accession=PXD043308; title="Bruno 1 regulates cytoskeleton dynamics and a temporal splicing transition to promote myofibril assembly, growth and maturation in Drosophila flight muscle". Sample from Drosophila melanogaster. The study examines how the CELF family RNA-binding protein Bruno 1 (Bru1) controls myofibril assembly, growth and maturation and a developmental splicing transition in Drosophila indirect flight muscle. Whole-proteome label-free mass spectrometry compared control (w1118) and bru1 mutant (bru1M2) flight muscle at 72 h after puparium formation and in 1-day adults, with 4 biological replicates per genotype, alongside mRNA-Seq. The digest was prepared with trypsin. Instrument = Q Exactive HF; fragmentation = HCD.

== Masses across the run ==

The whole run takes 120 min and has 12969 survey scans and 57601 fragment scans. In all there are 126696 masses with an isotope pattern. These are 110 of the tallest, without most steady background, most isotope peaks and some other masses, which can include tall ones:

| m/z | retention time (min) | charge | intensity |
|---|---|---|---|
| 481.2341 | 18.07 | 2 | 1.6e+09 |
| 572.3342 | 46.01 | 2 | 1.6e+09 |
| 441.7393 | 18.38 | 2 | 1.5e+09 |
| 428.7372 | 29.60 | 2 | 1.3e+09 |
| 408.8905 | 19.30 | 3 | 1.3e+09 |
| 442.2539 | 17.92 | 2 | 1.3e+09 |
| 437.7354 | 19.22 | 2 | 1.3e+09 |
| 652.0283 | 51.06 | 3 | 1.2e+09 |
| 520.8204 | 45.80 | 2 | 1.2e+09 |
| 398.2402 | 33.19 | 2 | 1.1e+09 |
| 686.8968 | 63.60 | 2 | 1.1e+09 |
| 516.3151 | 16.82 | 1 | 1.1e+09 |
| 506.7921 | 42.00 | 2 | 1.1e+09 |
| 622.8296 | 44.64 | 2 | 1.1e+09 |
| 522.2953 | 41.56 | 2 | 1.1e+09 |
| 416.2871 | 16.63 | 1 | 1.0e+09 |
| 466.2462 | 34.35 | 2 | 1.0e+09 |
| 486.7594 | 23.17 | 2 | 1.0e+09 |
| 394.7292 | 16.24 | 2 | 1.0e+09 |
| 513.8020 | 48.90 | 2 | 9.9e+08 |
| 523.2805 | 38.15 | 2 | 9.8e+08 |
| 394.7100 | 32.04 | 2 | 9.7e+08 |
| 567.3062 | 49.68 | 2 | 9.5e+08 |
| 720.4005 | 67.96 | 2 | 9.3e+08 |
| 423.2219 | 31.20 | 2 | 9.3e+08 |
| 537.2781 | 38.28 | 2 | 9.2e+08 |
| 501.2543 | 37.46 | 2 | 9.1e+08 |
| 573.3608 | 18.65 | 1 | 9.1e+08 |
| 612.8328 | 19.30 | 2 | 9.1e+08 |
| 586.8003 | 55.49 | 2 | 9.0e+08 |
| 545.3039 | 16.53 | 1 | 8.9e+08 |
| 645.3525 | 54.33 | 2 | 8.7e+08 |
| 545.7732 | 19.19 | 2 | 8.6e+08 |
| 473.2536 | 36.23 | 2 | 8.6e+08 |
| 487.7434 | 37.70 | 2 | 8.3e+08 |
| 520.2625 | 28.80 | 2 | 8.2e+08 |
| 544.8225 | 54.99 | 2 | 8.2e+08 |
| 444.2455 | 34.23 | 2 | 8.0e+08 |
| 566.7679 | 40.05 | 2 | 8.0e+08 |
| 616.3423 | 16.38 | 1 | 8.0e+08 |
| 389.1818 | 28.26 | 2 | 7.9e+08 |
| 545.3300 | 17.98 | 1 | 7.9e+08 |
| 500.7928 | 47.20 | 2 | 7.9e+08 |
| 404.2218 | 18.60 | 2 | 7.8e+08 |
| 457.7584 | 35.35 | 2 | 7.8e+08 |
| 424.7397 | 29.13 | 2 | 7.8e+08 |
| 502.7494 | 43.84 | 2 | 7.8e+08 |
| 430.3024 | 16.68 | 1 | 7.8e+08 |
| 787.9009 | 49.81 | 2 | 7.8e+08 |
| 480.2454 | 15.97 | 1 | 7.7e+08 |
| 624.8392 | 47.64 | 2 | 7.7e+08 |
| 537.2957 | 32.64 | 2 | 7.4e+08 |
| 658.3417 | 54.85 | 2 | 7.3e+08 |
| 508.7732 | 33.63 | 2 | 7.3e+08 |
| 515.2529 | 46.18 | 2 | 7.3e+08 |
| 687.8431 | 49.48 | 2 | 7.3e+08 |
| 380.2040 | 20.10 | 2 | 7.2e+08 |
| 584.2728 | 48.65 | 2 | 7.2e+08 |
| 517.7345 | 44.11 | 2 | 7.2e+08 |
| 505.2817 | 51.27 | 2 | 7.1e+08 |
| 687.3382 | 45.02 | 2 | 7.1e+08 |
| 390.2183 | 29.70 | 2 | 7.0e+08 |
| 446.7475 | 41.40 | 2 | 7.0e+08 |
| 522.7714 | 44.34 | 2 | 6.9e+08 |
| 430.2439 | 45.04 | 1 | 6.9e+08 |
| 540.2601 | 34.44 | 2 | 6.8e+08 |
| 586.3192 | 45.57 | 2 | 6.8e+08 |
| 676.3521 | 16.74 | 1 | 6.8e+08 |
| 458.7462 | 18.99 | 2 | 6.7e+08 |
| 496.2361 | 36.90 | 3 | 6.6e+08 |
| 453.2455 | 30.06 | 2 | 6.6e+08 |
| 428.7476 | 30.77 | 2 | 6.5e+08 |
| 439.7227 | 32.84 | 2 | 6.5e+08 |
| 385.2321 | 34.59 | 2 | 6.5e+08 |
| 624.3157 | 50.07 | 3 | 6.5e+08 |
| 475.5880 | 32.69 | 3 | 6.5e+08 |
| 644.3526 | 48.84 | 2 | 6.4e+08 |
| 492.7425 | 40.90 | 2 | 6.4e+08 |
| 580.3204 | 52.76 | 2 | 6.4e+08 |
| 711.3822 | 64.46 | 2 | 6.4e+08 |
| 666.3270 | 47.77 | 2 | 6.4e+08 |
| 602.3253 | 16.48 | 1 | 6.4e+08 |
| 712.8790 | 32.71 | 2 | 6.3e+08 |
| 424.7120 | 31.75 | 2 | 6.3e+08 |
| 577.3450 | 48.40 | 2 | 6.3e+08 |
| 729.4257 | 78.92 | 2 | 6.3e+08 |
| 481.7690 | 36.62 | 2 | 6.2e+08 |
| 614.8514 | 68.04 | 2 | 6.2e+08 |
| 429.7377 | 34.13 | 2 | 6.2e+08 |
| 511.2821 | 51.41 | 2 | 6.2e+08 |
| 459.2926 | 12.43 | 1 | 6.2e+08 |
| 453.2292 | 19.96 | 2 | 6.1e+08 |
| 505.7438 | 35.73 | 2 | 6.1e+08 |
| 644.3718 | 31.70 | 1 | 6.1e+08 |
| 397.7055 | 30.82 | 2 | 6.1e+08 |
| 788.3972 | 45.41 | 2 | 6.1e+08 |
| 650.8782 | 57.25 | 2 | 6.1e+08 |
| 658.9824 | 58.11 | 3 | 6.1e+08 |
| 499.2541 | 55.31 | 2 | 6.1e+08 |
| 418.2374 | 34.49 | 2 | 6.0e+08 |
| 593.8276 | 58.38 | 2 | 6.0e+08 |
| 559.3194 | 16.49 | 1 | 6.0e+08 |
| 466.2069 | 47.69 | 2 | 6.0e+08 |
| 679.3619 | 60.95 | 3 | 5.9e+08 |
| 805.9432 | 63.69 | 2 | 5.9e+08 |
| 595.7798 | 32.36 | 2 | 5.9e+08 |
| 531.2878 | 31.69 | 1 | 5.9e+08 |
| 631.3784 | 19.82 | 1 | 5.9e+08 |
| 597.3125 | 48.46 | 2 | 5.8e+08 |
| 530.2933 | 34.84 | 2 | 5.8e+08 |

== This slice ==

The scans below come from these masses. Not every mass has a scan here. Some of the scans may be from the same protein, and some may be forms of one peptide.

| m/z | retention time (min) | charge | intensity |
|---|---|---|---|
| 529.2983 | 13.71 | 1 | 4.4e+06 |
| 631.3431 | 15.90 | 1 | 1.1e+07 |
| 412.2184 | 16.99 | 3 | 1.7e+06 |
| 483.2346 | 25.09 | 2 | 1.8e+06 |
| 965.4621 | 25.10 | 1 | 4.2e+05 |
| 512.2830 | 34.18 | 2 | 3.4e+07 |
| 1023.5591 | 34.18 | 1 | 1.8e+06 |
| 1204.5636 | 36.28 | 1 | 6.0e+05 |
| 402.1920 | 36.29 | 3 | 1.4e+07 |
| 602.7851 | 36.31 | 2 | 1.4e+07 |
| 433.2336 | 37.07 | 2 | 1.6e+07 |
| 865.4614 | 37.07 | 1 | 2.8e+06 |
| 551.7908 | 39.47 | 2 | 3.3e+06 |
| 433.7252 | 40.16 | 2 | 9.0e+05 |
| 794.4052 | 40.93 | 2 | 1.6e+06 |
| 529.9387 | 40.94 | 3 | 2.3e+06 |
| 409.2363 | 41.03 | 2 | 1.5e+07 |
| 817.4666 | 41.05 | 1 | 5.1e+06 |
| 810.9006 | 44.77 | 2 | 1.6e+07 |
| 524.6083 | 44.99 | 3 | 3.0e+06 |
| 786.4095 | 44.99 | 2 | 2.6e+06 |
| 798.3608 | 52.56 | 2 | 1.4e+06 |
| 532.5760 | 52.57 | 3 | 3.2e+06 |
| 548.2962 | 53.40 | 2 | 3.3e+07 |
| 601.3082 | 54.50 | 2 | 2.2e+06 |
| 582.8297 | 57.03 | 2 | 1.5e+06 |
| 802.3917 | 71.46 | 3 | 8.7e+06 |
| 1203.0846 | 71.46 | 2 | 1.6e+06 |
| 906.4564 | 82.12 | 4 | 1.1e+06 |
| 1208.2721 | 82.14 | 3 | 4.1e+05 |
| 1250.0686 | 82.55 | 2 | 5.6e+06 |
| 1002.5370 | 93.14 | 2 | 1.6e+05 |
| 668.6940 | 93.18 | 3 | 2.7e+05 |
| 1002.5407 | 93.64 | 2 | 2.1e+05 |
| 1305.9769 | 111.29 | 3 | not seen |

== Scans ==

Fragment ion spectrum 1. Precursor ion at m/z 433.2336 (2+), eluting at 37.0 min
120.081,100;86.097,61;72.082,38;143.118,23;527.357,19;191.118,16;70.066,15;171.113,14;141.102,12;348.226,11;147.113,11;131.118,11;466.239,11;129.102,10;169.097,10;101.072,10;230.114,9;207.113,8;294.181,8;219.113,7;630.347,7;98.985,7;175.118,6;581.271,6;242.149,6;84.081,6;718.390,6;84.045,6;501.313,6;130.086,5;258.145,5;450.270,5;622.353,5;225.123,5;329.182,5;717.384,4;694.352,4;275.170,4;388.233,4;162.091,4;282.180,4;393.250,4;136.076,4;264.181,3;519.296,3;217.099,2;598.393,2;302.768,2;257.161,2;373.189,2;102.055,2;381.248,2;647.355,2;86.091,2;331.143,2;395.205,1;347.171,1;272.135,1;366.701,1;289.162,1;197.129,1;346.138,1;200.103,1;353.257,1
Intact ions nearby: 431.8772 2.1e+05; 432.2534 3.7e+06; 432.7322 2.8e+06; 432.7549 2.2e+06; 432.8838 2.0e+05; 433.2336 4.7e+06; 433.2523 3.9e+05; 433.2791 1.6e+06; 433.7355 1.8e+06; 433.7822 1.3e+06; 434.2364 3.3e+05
Ions assigned: 147.113 = y1+ +K, 275.170 = y2+ +Q, 519.296 = y4+ +ML, 647.355 = y5+ +Q, 718.390 = y6+ +A, 219.113 = b2+ +FA, 347.171 = b3+ +Q, 129.102 = y1-H2O+, 130.086 = y1-NH3+, 257.161 = y2-H2O+, 258.145 = y2-NH3+, 191.118 = a2+, 331.143 = AQM internal, 373.189 = QML internal, 84.045 = immonium Q-NH3, 84.081 = immonium K-NH3, 86.097 = immonium L/I, 101.072 = immonium Q, 120.081 = immonium F
Peptide: FAQMLQK [0.95]
Source protein: Mitochondrial import inner membrane translocase subunit Tim8 (Tim8, Q9Y1A3)

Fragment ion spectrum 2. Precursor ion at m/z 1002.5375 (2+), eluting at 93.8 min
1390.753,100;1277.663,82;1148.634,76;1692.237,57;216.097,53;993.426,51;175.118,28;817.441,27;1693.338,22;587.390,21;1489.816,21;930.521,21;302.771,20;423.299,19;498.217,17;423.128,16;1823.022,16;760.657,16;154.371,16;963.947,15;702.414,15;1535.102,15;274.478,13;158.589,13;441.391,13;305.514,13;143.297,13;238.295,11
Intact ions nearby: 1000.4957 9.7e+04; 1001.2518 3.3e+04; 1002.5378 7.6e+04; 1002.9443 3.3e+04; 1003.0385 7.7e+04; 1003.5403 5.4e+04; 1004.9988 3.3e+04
Ions assigned: 175.118 = y1+ +R, 587.390 = y5+, 702.414 = y6+ +D, 817.441 = y7+ +D, 930.521 = y8+ +I, 1148.634 = y10+ +FA, 1277.663 = y11+ +E, 1390.753 = y12+ +I, 1489.816 = y13+ +V, 216.097 = b2+ +TN, 498.217 = b5-NH3+
Peptide: TNLDAVIEFAIDDSLLVR [0.99]
Source protein: Adenylate kinase 2 (Ak2, Q9U915)

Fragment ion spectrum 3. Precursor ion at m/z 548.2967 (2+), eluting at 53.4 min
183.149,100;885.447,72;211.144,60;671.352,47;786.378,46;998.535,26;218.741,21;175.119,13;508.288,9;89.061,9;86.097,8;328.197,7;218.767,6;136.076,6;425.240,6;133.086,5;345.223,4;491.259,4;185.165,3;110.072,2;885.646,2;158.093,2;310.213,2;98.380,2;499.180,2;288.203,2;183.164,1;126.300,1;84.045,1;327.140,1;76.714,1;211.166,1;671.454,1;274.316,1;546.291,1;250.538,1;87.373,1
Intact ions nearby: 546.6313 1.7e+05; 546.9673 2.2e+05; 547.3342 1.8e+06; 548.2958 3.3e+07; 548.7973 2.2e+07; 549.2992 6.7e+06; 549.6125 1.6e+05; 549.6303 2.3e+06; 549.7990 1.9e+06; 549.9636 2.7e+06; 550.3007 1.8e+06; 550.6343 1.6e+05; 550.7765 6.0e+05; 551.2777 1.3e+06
Ions assigned: 175.119 = y1+ +R, 288.203 = y2+ +L, 345.223 = y3+ +G, 508.288 = y4+ +Y, 671.352 = y5+ +Y, 786.378 = y6+ +D, 885.447 = y7+ +V, 998.535 = y8+ +L, 211.144 = b2+ +PL, 310.213 = b3+ +V, 425.240 = b4+ +D, 158.093 = y1-NH3+, 328.197 = y3-NH3+, 491.259 = y4-NH3+, 183.149 = a2+, 499.180 = DYYG internal, 86.097 = immonium L/I, 136.076 = immonium Y
Peptide: PLVDYYGLR [0.99]
Source protein: Adenylate kinase 2 (Ak2, Q9U915)

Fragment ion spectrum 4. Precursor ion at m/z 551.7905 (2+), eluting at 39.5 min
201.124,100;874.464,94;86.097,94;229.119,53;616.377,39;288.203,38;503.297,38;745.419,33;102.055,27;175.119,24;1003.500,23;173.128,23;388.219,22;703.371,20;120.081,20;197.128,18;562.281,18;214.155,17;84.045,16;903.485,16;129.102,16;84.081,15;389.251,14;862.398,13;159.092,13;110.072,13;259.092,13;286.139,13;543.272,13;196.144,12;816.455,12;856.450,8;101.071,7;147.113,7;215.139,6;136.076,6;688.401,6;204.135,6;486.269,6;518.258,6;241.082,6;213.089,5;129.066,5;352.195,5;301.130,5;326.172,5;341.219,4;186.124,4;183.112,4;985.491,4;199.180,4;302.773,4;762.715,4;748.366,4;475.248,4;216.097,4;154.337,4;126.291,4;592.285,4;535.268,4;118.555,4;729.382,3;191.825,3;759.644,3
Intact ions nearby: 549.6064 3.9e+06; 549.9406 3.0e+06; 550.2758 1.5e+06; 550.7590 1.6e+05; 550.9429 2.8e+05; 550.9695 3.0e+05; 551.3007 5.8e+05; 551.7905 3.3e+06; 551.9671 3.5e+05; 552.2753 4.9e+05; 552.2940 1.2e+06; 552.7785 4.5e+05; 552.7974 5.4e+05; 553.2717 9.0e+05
Ions assigned: 175.119 = y1+ +R, 288.203 = y2+ +L, 389.251 = y3+ +T, 503.297 = y4+ +N, 616.377 = y5+ +I, 745.419 = y6+ +E, 874.464 = y7+ +E, 1003.500 = y8+ +E, 229.119 = b2+ +VE, 486.269 = y4-NH3+, 856.450 = y7-H2O+, 985.491 = y8-H2O+, 201.124 = a2+, 543.272 = prec-NH3++, 197.128 = TL-H2O internal, 215.139 = TL internal, 216.097 = NT internal, 241.082 = EE-H2O internal, 259.092 = EE internal, 84.045 = immonium E-H2O, 86.097 = immonium L/I, 102.055 = immonium E
Peptide: VEEEINTLR [0.99]
Source protein: Uncharacterized protein, isoform O (BcDNA:RH27395, A0A0B4K897)

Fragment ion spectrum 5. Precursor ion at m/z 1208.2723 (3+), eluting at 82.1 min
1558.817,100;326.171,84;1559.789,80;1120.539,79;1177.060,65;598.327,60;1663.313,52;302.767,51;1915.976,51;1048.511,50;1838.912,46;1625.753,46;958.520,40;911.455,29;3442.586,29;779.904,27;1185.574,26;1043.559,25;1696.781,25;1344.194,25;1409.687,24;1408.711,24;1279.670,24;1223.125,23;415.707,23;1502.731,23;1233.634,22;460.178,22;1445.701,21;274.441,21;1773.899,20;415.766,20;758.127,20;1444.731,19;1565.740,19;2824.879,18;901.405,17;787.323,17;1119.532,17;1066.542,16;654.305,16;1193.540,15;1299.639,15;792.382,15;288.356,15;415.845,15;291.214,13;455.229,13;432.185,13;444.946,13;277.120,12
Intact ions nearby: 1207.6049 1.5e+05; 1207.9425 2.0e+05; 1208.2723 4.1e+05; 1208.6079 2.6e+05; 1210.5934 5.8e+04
Ions assigned: 598.327 = y5+, 911.455 = y8+ +PTD, 1048.511 = y9+ +H, 1185.574 = y10+ +H, 1558.817 = y13+ +ILF, 779.904 = y13++, 958.520 = y16++ +PFL, 1043.559 = y18++ +GL, 1223.125 = y21++ +TEE, 1279.670 = y22++ +L, 1344.194 = y23++ +E, 1408.711 = y24++ +E, 326.171 = b3-H2O+
Peptide: EITFENAEELTEEGLPFLILFHHPTDHNSIK picked at isotope +2 [0.85]
Source protein: Endoplasmic reticulum protein 44, isoform A (ERp44, Q95TL8)

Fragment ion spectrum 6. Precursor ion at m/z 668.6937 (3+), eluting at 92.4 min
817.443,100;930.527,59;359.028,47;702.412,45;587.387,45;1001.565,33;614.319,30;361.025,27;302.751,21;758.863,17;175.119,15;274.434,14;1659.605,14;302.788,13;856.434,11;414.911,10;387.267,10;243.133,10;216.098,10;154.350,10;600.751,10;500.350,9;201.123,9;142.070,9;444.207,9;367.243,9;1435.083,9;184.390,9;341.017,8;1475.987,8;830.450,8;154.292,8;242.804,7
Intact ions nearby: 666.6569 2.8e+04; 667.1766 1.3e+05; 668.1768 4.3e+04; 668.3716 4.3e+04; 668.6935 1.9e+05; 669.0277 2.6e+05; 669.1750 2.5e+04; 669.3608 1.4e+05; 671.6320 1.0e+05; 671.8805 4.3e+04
The same neutral mass as scan 2, in a different charge state. The peaks in common include scan 2's b2+, y1+, y5+, y6+, y7+ and y8+.
Ions assigned: 175.119 = y1+ +R, 387.267 = y3+ +LV, 500.350 = y4+ +L, 587.387 = y5+ +S, 702.412 = y6+ +D, 817.443 = y7+ +D, 930.527 = y8+ +I, 1001.565 = y9+ +A, 216.098 = b2+ +TN, 444.207 = b4+ +LD, 614.319 = b6+ +AV, 856.434 = b8+ +IE, 201.123 = SL internal, 243.133 = IE internal
Peptide: TNLDAVIEFAIDDSLLVR [0.99]
Source protein: Adenylate kinase 2 (Ak2, Q9U915)

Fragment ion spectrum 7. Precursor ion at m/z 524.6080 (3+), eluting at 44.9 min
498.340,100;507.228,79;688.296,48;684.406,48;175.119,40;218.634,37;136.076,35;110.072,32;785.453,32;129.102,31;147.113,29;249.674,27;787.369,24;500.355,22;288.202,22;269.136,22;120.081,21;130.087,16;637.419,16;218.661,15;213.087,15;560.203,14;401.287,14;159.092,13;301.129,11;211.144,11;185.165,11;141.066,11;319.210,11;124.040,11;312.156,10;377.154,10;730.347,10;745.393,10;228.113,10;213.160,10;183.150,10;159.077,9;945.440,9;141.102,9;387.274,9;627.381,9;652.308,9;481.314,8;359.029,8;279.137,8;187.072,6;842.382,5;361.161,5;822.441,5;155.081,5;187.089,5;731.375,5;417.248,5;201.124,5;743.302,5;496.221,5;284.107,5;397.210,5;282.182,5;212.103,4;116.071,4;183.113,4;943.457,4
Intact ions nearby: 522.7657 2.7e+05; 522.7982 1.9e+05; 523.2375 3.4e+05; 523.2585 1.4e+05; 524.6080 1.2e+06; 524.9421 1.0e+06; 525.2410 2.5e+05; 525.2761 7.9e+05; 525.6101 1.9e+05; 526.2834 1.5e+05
Ions assigned: 175.119 = y1+ +R, 288.202 = y2+ +I, 401.287 = y3+ +L, 498.340 = y4+ +P, 249.674 = y4++, 627.381 = y5+ +E, 684.406 = y6+ +G, 785.453 = y7+ +T, 688.296 = b6+, 787.369 = b7+ +V, 945.440 = b9+ +TG, 481.314 = y4-NH3+, 397.210 = GEPL internal, 560.203 = PMTDD internal
Peptide: KPMTDDVTGEPLIR [0.99]
Source protein: Adenylate kinase 2 (Ak2, Q9U915)

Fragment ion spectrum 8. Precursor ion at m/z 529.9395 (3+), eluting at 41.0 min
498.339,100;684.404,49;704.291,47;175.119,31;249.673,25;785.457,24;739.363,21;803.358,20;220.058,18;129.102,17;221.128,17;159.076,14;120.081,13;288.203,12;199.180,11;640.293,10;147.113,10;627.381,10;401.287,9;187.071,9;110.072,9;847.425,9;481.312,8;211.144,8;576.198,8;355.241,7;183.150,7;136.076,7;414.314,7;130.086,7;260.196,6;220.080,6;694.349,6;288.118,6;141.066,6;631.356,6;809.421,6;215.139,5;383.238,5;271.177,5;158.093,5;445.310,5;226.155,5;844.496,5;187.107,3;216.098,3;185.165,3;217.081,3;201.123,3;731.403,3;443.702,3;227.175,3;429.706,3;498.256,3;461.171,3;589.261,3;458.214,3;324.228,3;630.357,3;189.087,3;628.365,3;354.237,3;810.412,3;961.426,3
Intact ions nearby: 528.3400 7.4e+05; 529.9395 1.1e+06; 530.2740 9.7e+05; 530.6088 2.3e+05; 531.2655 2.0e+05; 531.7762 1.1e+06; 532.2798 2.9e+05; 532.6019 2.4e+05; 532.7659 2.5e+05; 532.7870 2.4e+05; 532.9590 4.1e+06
Against scan 7, this peptide measures about 15.99 Da heavier. Recurring here: that scan's y1+, y2+, y3+, y4+, y4++, y5+, y6+ and y7+. Moved by the same mass: scan 7's b6+ to 704.291, b7+ to 803.358, b9+ to 961.426.
Ions assigned: 175.119 = y1+ +R, 288.203 = y2+ +I, 401.287 = y3+ +L, 498.339 = y4+ +P, 249.673 = y4++, 627.381 = y5+ +E, 684.404 = y6+ +G, 785.457 = y7+ +T, 226.155 = b2+ +KP, 589.261 = b5+ +M(ox)TD, 704.291 = b6+ +D, 803.358 = b7+ +V, 961.426 = b9+ +TG, 158.093 = y1-NH3+, 271.177 = y2-NH3+, 481.312 = y4-NH3+, 640.293 = b6-CH4SO+, 739.363 = b7-CH4SO+, 443.702 = b8-H2O++, 141.066 = TG-H2O internal, 159.076 = TG internal, 183.150 = PL-CO internal, 187.071 = GE internal, 189.087 = TD-CO internal, 199.180 = LI-CO internal, 201.123 = VT internal, 211.144 = PL internal, 217.081 = TD internal, 227.175 = LI internal, 288.118 = TGE internal, 324.228 = PLI internal, 461.171 = PM(ox)TD internal, 576.198 = PM(ox)TDD internal
Peptide: KPM(ox)TDDVTGEPLIR [0.99]
Source protein: Adenylate kinase 2 (Ak2, Q9U915)

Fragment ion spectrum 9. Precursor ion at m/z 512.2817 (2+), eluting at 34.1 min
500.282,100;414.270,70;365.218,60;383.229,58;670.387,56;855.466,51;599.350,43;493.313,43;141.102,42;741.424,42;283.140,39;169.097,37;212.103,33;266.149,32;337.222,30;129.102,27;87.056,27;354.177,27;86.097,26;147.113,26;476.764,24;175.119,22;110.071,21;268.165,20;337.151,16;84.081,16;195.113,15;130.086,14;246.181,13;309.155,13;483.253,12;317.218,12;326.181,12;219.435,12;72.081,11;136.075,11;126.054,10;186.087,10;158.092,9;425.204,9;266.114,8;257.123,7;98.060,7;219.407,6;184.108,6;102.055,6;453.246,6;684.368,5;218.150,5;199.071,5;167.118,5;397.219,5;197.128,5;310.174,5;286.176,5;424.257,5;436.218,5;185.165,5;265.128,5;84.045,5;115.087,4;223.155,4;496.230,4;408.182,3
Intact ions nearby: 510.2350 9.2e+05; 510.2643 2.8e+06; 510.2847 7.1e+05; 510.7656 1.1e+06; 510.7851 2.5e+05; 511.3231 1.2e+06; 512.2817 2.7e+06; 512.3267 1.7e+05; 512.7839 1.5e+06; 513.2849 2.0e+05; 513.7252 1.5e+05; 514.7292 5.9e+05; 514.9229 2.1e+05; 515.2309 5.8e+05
Ions assigned: 175.119 = y1+ +R, 500.282 = y4+ +PVE, 599.350 = y5+ +V, 670.387 = y6+ +A, 741.424 = y7+ +A, 855.466 = y8+ +N, 476.764 = y9++ +P, 169.097 = b2+ +AP, 283.140 = b3+ +N, 354.177 = b4+ +A, 158.092 = y1-NH3+, 483.253 = y4-NH3+, 265.128 = b3-H2O+, 266.114 = b3-NH3+, 337.151 = b4-NH3+, 141.102 = a2+, 326.181 = a4+, 184.108 = PN-CO internal, 186.087 = NA internal, 197.128 = VP internal, 212.103 = PN internal, 257.123 = NAA internal, 268.165 = AVP internal, 453.246 = PNAAV internal, 72.081 = immonium V, 84.045 = immonium E-H2O, 87.056 = immonium N, 102.055 = immonium E
Peptide: APNAAVPVER [0.99]
Source protein: Adenylate kinase 2 (Ak2, Q9U915)

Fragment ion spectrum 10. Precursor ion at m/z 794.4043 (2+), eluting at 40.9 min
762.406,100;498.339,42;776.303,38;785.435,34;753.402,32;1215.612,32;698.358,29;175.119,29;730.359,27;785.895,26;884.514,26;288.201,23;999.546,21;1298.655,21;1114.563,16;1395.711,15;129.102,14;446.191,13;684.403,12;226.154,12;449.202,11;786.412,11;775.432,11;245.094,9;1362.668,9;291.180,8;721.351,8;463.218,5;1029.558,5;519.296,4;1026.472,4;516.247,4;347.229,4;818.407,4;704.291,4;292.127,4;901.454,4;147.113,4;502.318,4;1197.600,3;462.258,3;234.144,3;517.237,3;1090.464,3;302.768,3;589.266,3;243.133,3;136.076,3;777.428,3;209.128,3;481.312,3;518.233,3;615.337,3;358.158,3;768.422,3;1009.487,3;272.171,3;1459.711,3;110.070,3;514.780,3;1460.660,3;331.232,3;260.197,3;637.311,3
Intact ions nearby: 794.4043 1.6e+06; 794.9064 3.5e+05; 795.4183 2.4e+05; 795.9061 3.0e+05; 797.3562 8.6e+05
The same neutral mass as scan 8, at another charge and at about the same time. The peaks in common include scan 8's b2+, b5+, b6+, y1+, y2+, y4+ and y6+.
Ions assigned: 175.119 = y1+ +R, 288.201 = y2+ +I, 498.339 = y4+ +PL, 684.403 = y6+ +GE, 884.514 = y8+ +VT, 999.546 = y9+ +D, 1114.563 = y10+ +D, 1215.612 = y11+ +T, 1362.668 = y12+ +M(ox), 1459.711 = y13+ +P, 730.359 = y13++, 226.154 = b2+ +KP, 589.266 = b5+ +M(ox)TD, 704.291 = b6+ +D, 1090.464 = b10+, 481.312 = y4-NH3+, 768.422 = y7-NH3+, 1197.600 = y11-H2O+, 1298.655 = y12-CH4SO+, 1395.711 = y13-CH4SO+, 721.351 = y13-H2O++, 209.128 = b2-NH3+, 1026.472 = b10-CH4SO+, 698.358 = b13-H2O++, 762.406 = prec-CH4SO++, 785.895 = prec-NH3++, 245.094 = PM(ox) internal
Peptide: KPM(ox)TDDVTGEPLIR [0.99]
Source protein: Adenylate kinase 2 (Ak2, Q9U915)

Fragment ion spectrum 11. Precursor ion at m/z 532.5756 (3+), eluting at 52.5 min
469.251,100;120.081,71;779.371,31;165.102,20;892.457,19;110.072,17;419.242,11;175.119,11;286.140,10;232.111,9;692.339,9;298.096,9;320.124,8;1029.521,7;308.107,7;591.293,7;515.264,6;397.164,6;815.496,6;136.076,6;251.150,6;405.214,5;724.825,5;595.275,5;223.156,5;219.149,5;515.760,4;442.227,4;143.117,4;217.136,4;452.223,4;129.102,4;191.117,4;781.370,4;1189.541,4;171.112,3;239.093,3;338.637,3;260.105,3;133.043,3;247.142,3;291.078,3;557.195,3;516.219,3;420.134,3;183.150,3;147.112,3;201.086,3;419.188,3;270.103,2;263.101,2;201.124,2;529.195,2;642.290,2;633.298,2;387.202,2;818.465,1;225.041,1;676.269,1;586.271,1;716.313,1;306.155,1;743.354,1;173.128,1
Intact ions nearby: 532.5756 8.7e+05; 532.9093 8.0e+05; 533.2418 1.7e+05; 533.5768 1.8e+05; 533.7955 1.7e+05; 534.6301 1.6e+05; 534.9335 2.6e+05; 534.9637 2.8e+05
Ions assigned: 175.119 = y1+ +R, 419.242 = y3+ +ML, 591.293 = y5+ +GD, 692.339 = y6+ +T, 779.371 = y7+ +S, 892.457 = y8+ +L, 1029.521 = y9+ +H, 515.264 = y9++, 1189.541 = y10+ +C(cam), 595.275 = y10++, 724.825 = y12++ +C(cam)V, 308.107 = b2+ +FC(cam), 586.271 = y10-H2O++, 716.313 = y12-NH3++, 173.128 = LS-CO internal, 201.124 = LS internal, 223.156 = HL-CO internal, 232.111 = C(cam)V-CO internal, 251.150 = HL internal, 260.105 = C(cam)V internal, 270.103 = C(cam)H-CO internal, 298.096 = C(cam)H internal, 397.164 = VC(cam)H internal, 420.134 = C(cam)VC(cam) internal, 557.195 = C(cam)VC(cam)H internal, 110.072 = immonium H, 120.081 = immonium F, 133.043 = immonium C(cam)
Peptide: FC(cam)VC(cam)HLSTGDMLR [0.99]
Source protein: Adenylate kinase 2 (Ak2, Q9U915)

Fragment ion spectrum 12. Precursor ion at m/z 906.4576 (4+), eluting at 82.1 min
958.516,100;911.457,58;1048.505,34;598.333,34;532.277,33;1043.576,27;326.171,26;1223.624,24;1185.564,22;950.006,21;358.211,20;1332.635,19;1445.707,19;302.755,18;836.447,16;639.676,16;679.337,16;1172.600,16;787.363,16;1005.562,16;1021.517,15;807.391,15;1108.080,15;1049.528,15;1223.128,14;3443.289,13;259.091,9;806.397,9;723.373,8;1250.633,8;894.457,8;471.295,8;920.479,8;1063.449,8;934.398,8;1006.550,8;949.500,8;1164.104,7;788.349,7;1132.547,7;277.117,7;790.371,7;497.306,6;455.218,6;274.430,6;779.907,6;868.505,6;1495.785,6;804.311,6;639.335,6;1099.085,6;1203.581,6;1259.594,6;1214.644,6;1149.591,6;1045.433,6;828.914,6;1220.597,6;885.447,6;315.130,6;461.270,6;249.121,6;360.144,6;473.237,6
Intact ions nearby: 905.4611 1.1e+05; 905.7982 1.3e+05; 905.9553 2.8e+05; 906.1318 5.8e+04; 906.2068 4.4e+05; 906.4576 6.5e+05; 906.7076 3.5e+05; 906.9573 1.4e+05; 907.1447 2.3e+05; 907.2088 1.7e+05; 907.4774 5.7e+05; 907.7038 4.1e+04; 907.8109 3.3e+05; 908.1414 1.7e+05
Ions assigned: 461.270 = y4+, 598.333 = y5+ +H, 911.457 = y8+ +PTD, 1048.505 = y9+ +H, 1185.564 = y10+ +H, 1332.635 = y11+ +F, 1445.707 = y12+ +L, 723.373 = y12++, 779.907 = y13++ +I, 836.447 = y14++ +L, 958.516 = y16++ +PF, 639.335 = y16+++, 1043.576 = y18++ +GL, 1108.080 = y19++ +E, 1172.600 = y20++ +E, 1223.128 = y21++ +T, 934.398 = b8+, 1063.449 = b9+ +E, 949.500 = y16-H2O++, 950.006 = y16-NH3++, 1006.550 = y17-NH3++, 1099.085 = y19-H2O++, 1164.104 = y20-NH3++, 326.171 = b3-H2O+, 473.237 = b4-H2O+, 787.363 = b7-H2O+, 788.349 = b7-NH3+, 1045.433 = b9-H2O+, 1259.594 = b11-H2O+, 249.121 = TF internal, 259.091 = EE internal, 277.117 = FE internal, 315.130 = ENA internal, 358.211 = LPF internal, 471.295 = LPFL internal, 1223.624 = y21++ M+1
Peptide: EITFENAEELTEEGLPFLILFHHPTDHNSIK picked at isotope +2 [0.99]
Source protein: Endoplasmic reticulum protein 44, isoform A (ERp44, Q95TL8)

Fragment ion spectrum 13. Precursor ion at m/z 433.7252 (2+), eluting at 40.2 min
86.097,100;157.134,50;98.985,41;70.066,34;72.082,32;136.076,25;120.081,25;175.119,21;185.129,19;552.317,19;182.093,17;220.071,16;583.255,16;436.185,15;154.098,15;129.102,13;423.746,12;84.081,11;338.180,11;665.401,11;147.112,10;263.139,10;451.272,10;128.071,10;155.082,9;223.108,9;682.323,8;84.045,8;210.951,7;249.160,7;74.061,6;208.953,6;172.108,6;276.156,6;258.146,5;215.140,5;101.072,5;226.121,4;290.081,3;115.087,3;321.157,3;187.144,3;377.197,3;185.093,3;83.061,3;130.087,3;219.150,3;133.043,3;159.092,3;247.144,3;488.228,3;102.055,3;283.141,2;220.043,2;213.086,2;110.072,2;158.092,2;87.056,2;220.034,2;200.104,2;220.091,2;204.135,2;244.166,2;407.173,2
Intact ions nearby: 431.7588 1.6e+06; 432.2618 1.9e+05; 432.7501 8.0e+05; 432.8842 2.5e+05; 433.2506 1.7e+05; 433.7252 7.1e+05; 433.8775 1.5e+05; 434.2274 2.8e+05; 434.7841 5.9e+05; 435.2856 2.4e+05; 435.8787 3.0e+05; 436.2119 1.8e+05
Ions assigned: 147.112 = y1+ +K, 276.156 = y2+ +E, 436.185 = y3+ +C(cam), 583.255 = y4+ +F, 682.323 = y5+ +V, 185.129 = b2+ +AL, 129.102 = y1-H2O+, 130.087 = y1-NH3+, 258.146 = y2-H2O+, 157.134 = a2+, 219.150 = VF-CO internal, 247.144 = VF internal, 290.081 = C(cam)E internal, 407.173 = VFC(cam) internal, 72.082 = immonium V, 84.045 = immonium E-H2O, 84.081 = immonium K-NH3, 86.097 = immonium L/I, 102.055 = immonium E, 120.081 = immonium F, 133.043 = immonium C(cam)
Peptide: ALVFC(cam)EK [0.99]
Source protein: Methionine--tRNA ligase, cytoplasmic (MetRS, A1ZBE9)

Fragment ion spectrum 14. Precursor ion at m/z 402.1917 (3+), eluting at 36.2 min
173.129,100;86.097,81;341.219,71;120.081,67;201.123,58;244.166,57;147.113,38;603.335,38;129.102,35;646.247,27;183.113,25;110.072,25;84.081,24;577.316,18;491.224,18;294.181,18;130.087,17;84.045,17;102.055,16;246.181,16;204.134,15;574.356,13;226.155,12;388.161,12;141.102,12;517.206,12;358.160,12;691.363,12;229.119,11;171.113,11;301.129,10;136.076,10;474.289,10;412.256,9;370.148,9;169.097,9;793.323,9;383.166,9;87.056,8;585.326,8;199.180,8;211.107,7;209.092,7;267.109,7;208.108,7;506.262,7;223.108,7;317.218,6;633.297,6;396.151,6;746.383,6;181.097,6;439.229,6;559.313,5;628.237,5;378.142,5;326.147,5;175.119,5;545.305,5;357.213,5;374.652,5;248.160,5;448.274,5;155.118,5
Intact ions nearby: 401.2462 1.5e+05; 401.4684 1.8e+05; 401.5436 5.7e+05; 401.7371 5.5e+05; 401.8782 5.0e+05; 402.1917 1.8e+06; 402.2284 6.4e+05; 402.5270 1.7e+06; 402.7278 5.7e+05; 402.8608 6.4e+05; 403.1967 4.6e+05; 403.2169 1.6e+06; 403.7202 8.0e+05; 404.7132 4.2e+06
Ions assigned: 147.113 = y1+ +K, 244.166 = y2+ +P, 341.219 = y3+ +P, 171.113 = y3++, 412.256 = y4+ +A, 388.161 = b3+ +SYH, 517.206 = b4+ +E, 646.247 = b5+ +E, 793.323 = b6+ +F, 129.102 = y1-H2O+, 130.087 = y1-NH3+, 226.155 = y2-H2O+, 370.148 = b3-H2O+, 628.237 = b5-H2O+, 223.108 = a2+, 378.142 = HEE-H2O internal, 396.151 = HEE internal, 84.045 = immonium E-H2O, 84.081 = immonium K-NH3, 102.055 = immonium E, 110.072 = immonium H, 120.081 = immonium F, 136.076 = immonium Y
Peptide: SYHEEFAPPK [0.99]
Source protein: Adenylate kinase 2 (Ak2, Q9U915)

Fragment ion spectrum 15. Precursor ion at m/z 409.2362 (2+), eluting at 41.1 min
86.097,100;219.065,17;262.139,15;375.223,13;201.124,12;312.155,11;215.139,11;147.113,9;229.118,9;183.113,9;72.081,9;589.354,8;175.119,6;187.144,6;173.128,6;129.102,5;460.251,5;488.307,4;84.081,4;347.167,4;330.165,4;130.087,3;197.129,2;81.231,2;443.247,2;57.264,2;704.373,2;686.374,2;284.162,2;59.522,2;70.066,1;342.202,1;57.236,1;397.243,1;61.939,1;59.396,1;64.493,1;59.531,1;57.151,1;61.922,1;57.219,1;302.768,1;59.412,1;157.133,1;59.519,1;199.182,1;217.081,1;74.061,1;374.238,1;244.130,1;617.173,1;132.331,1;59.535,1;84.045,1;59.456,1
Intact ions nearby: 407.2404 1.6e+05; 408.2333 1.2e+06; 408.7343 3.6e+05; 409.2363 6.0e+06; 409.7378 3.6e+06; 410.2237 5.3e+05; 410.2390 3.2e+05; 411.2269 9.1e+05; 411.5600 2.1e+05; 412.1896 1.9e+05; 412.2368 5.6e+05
Ions assigned: 147.113 = y1+ +K, 262.139 = y2+ +D, 375.223 = y3+ +L, 488.307 = y4+ +L, 589.354 = y5+ +T, 229.118 = b2+ +LD, 330.165 = b3+ +T, 443.247 = b4+ +L, 129.102 = y1-H2O+, 130.087 = y1-NH3+, 244.130 = y2-H2O+, 686.374 = y6-H2O+, 312.155 = b3-H2O+, 201.124 = a2+, 187.144 = TL-CO internal, 197.129 = TL-H2O internal, 215.139 = TL internal, 217.081 = DT internal, 342.202 = LLD internal, 74.061 = immonium T, 84.081 = immonium K-NH3, 86.097 = immonium L/I
Peptide: LDTLLDK [0.99]
Source protein: Adenylate kinase 2 (Ak2, Q9U915)

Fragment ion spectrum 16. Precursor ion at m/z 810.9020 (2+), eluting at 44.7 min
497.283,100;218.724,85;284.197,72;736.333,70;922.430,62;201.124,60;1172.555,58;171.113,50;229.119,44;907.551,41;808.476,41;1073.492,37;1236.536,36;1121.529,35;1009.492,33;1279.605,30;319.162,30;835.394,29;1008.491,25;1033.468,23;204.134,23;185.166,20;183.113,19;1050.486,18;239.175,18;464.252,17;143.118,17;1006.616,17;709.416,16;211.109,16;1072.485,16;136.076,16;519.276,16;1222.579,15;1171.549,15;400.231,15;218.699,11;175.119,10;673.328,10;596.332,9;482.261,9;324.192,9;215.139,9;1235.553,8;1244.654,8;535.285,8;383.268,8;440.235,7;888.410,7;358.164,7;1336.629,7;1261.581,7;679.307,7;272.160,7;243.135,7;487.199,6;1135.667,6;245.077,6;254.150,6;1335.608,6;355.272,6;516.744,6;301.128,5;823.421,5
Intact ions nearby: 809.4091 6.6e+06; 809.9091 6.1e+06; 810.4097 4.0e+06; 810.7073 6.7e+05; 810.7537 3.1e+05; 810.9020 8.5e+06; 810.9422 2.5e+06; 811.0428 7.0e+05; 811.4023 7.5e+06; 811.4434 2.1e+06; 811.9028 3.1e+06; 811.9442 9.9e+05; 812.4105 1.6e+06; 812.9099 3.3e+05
Ions assigned: 204.134 = y2+ +GK, 319.162 = y3+ +D, 519.276 = y5+ +TV, 679.307 = y6+ +C(cam), 736.333 = y7+ +G, 835.394 = y8+ +V, 922.430 = y9+ +S, 1050.486 = y10+ +Q, 1121.529 = y11+ +A, 1222.579 = y12+ +T, 1279.605 = y13+ +G, 229.119 = b2+ +EV, 1033.468 = y10-NH3+, 516.744 = y10-H2O++, 1261.581 = y13-H2O+, 211.109 = b2-H2O+, 324.192 = b3-H2O+, 482.261 = b5-H2O+, 201.124 = a2+, 254.150 = LGT-H2O internal, 272.160 = LGT internal
Peptide: EVLGTAQSVGC(cam)TVDGK [0.99]
Source protein: Large ribosomal subunit protein uL11 (RpL12, Q4V5X9)
Probably mixed in: VALVYGQM(ox)NEPPGAR [z=2] - 171.113 = b2+, 175.119 = y1+, 284.197 = b3+, 383.268 = b4+, 400.231 = y4+, 497.283 = y5+, 1072.485 = y10+, 1235.553 = y11+

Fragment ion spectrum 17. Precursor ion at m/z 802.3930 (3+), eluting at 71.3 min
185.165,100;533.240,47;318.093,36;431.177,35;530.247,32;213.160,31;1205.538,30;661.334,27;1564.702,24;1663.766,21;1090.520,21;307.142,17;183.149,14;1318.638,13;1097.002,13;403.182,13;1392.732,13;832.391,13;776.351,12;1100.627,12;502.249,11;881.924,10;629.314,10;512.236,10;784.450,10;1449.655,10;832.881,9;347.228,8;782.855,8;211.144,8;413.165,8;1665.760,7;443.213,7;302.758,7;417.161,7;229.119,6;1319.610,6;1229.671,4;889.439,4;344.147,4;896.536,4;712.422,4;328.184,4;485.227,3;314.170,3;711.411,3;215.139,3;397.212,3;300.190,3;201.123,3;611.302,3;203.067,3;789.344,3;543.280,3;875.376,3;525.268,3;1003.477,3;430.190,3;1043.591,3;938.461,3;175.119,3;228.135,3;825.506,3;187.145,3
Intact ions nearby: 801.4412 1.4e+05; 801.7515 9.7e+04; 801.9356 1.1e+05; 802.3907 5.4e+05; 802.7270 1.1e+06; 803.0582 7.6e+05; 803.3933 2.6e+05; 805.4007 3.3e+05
Ions assigned: 307.142 = y2+ +C(cam)K, 533.240 = y4+ +PE, 661.334 = y5+ +K, 776.351 = y6+ +D, 889.439 = y7+ +L, 1003.477 = y8+ +N, 502.249 = y8++, 1090.520 = y9+ +S, 1205.538 = y10+ +D, 1318.638 = y11+ +I, 1449.655 = y12+ +M, 1564.702 = y13+ +D, 782.855 = y13++, 1663.766 = y14+ +V, 832.391 = y14++, 881.924 = y15++ +V, 938.461 = y16++ +L, 1097.002 = y19++ +SDD, 213.160 = b2+ +LV, 300.190 = b3+ +S, 530.247 = b5+ +DD, 397.212 = b4-H2O+, 512.236 = b5-H2O+, 185.165 = a2+, 201.123 = DL-CO internal, 203.067 = SD internal, 228.135 = NL internal, 229.119 = DL internal, 314.170 = VVD internal, 318.093 = SDD internal, 328.184 = DLV internal, 344.147 = DDL internal, 417.161 = VSDD internal, 430.190 = IDSN internal, 431.177 = SDDL internal, 443.213 = DDLV internal
Peptide: LVSDDLVVDMIDSNLDKPEC(cam)K [0.99]
Source protein: Adenylate kinase 2 (Ak2, Q9U915)

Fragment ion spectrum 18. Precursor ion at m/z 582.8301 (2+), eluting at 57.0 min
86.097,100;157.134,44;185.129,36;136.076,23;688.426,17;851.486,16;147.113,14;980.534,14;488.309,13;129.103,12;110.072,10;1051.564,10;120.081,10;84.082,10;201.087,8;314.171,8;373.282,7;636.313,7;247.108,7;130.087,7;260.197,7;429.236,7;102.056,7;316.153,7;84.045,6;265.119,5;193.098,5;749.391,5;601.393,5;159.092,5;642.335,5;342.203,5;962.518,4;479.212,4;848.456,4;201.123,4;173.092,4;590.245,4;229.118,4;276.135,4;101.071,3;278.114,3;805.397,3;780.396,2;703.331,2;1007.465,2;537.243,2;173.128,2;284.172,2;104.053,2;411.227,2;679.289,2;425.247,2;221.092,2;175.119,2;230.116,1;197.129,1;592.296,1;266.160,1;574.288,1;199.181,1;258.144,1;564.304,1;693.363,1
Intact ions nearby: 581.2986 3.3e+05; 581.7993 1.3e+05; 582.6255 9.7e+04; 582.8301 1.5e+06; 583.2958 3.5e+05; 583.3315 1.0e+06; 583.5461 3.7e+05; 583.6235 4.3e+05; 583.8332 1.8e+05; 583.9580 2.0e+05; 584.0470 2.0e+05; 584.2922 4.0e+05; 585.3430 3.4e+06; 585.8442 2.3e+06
Ions assigned: 147.113 = y1+ +K, 260.197 = y2+ +I, 373.282 = y3+ +L, 488.309 = y4+ +D, 601.393 = y5+ +I, 688.426 = y6+ +S, 851.486 = y7+ +Y, 980.534 = y8+ +E, 1051.564 = y9+ +A, 185.129 = b2+ +LA, 314.171 = b3+ +E, 129.103 = y1-H2O+, 130.087 = y1-NH3+, 962.518 = y8-H2O+, 157.134 = a2+, 173.092 = AE-CO internal, 173.128 = SI-CO internal, 201.087 = AE internal, 201.123 = SI internal, 229.118 = ID internal, 316.153 = SID internal, 342.203 = IDL internal, 429.236 = SIDL internal, 479.212 = YSID internal, 84.045 = immonium E-H2O, 84.082 = immonium K-NH3, 86.097 = immonium L/I, 102.056 = immonium E, 136.076 = immonium Y
Peptide: LAEYSIDLIK [0.99]
Source protein: FI22513p1 (Pdpr, Q9W4K8)

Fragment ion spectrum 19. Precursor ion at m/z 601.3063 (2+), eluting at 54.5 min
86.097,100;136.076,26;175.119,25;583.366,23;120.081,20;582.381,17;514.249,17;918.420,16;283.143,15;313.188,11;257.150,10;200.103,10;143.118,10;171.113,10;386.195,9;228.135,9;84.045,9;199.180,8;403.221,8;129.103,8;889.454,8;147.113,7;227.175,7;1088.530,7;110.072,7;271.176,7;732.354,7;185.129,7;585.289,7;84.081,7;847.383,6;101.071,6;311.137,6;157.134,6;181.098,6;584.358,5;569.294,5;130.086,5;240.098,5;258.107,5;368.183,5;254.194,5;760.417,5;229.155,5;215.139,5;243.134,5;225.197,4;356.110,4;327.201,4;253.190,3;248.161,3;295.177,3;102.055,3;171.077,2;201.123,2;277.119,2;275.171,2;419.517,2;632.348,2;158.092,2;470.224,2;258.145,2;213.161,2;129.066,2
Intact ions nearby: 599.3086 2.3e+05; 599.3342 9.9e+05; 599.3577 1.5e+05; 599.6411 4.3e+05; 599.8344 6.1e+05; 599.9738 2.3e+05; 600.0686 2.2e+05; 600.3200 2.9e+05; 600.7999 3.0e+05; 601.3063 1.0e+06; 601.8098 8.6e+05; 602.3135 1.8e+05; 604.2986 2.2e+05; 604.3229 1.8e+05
Ions assigned: 147.113 = y1+ +K, 248.161 = y2+ +T, 569.294 = y5+ +SSF, 732.354 = y6+ +Y, 847.383 = y7+ +D, 918.420 = y8+ +A, 1088.530 = y10+ +GI, 171.113 = b2+ +IG, 129.103 = y1-H2O+, 130.086 = y1-NH3+, 143.118 = a2+, 84.081 = immonium K-NH3, 86.097 = immonium L/I, 120.081 = immonium F, 136.076 = immonium Y
Peptide: IGIADYSSFTK [0.99]
Source protein: FI22513p1 (Pdpr, Q9W4K8)

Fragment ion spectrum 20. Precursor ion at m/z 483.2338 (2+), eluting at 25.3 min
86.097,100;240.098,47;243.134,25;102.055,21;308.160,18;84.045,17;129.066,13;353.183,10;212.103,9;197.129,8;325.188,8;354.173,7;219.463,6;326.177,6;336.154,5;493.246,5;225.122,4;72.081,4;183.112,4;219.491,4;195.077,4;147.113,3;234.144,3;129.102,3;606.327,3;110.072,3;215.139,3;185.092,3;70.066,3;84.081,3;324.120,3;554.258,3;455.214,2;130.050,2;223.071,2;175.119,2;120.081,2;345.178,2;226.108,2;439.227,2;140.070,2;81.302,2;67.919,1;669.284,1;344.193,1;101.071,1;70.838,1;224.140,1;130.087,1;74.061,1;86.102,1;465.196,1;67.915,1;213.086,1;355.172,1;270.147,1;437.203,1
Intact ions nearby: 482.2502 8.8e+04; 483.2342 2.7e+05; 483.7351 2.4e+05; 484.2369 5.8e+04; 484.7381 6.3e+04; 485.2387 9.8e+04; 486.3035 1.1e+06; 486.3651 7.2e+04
Ions assigned: 147.113 = y1+ +K, 234.144 = y2+ +S, 493.246 = y4+ +MQ, 606.327 = y5+ +L, 129.102 = y1-H2O+, 130.087 = y1-NH3+, 344.193 = y3-H2O+, 345.178 = y3-NH3+, 213.086 = b2-H2O+, 455.214 = b4-H2O+, 102.055 = a1+, 74.061 = immonium T, 84.045 = immonium E-H2O, 84.081 = immonium K-NH3, 86.097 = immonium L/I, 101.071 = immonium Q
Peptide: ETELMQSK [0.98]
Source protein: Large ribosomal subunit protein bL32m (mRpL32, Q9V9Z1)

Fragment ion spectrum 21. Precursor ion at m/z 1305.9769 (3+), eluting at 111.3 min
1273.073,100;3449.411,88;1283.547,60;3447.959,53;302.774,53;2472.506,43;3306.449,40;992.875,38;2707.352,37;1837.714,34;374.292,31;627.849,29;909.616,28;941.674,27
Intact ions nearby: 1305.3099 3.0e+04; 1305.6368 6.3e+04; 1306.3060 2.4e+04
Ions assigned: -
Peptide: no peptide assigned

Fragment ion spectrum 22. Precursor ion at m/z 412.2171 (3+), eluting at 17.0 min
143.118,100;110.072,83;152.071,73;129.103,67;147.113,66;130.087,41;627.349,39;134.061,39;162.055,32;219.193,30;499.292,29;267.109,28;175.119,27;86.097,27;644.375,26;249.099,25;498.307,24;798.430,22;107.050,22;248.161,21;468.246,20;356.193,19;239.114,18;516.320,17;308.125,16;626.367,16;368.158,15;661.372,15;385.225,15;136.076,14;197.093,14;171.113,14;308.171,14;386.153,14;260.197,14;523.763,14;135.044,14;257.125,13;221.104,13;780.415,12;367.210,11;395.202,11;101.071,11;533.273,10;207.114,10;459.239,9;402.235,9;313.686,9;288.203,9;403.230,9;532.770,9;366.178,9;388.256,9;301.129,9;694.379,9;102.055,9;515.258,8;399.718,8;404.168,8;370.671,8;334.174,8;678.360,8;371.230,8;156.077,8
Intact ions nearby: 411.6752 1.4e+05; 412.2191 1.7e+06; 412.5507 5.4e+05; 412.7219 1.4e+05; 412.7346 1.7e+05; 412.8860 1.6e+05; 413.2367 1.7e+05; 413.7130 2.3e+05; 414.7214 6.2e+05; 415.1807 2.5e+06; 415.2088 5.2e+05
Ions assigned: 147.113 = y1+ +K, 248.161 = y2+ +T, 385.225 = y3+ +H, 498.307 = y4+ +L, 661.372 = y5+ +Y, 798.430 = y6+ +H, 399.718 = y6++, 468.246 = y7++ +H, 532.770 = y8++ +E, 171.113 = b2+ +AV, 129.103 = y1-H2O+, 130.087 = y1-NH3+, 367.210 = y3-H2O+, 780.415 = y6-H2O+, 459.239 = y7-H2O++, 523.763 = y8-H2O++, 143.118 = a2+, 366.178 = VEH internal, 404.168 = EHH internal, 86.097 = immonium L/I, 102.055 = immonium E, 110.072 = immonium H, 136.076 = immonium Y, 533.273 = y8++ M+1
Peptide: AVEHHYLHTK [0.99]
Source protein: FI22513p1 (Pdpr, Q9W4K8)

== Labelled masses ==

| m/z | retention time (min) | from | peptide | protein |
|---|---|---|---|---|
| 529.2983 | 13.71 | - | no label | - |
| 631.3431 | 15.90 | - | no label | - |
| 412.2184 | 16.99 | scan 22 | AVEHHYLHTK | Pdpr |
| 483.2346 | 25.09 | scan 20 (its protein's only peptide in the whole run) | ETELMQSK | mRpL32 (rests on one peptide) |
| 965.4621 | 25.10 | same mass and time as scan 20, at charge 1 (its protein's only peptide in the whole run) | ETELMQSK | mRpL32 (rests on one peptide) |
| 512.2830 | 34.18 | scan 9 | APNAAVPVER | Ak2 |
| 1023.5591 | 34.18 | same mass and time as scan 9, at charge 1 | APNAAVPVER | Ak2 |
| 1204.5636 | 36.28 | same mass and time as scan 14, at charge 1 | SYHEEFAPPK | Ak2 |
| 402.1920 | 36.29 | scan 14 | SYHEEFAPPK | Ak2 |
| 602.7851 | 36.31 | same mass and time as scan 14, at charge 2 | SYHEEFAPPK | Ak2 |
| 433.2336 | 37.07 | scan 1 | FAQMLQK | Tim8 |
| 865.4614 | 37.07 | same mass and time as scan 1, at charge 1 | FAQMLQK | Tim8 |
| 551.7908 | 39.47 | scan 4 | VEEEINTLR | Uncharacterized protein, isoform O (A0A0B4K897) |
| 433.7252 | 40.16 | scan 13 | ALVFC(cam)EK | MetRS |
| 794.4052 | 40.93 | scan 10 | KPM(ox)TDDVTGEPLIR | Ak2 |
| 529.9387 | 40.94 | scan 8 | KPM(ox)TDDVTGEPLIR | Ak2 |
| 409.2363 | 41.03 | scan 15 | LDTLLDK | Ak2 |
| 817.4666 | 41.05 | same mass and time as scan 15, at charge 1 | LDTLLDK | Ak2 |
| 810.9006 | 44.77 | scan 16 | EVLGTAQSVGC(cam)TVDGK | RpL12 |
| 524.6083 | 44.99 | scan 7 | KPMTDDVTGEPLIR | Ak2 |
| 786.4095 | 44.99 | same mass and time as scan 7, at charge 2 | KPMTDDVTGEPLIR | Ak2 |
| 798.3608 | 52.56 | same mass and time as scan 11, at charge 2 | FC(cam)VC(cam)HLSTGDMLR | Ak2 |
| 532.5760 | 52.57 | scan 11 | FC(cam)VC(cam)HLSTGDMLR | Ak2 |
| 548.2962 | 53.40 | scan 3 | PLVDYYGLR | Ak2 |
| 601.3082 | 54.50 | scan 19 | IGIADYSSFTK | Pdpr |
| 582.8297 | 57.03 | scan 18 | LAEYSIDLIK | Pdpr |
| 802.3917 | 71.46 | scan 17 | LVSDDLVVDMIDSNLDKPEC(cam)K | Ak2 |
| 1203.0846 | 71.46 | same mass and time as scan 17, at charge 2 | LVSDDLVVDMIDSNLDKPEC(cam)K | Ak2 |
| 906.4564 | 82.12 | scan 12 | EITFENAEELTEEGLPFLILFHHPTDHNSIK picked at isotope +2 | ERp44 |
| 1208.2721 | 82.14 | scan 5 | EITFENAEELTEEGLPFLILFHHPTDHNSIK picked at isotope +2 | ERp44 |
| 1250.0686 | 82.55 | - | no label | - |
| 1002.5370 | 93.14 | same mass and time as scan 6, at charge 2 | TNLDAVIEFAIDDSLLVR | Ak2 |
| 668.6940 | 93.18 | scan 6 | TNLDAVIEFAIDDSLLVR | Ak2 |
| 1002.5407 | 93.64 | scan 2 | TNLDAVIEFAIDDSLLVR | Ak2 |
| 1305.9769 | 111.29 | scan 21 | no label | - |

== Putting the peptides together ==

- Scans 2, 3, 6, 7, 8, 9, 10, 11, 14, 15 and 17: 8 peptides of Adenylate kinase 2 (Ak2, Q9U915). These scans cover residues 2-11, 42-54, 76-96, 114-120, 123-140, 154-177 and 199-207 of its 240 residues.
- Scans 18, 19 and 22: 3 peptides of FI22513p1 (Pdpr, Q9W4K8). These scans cover residues 128-137, 288-297 and 554-564 of its 939 residues.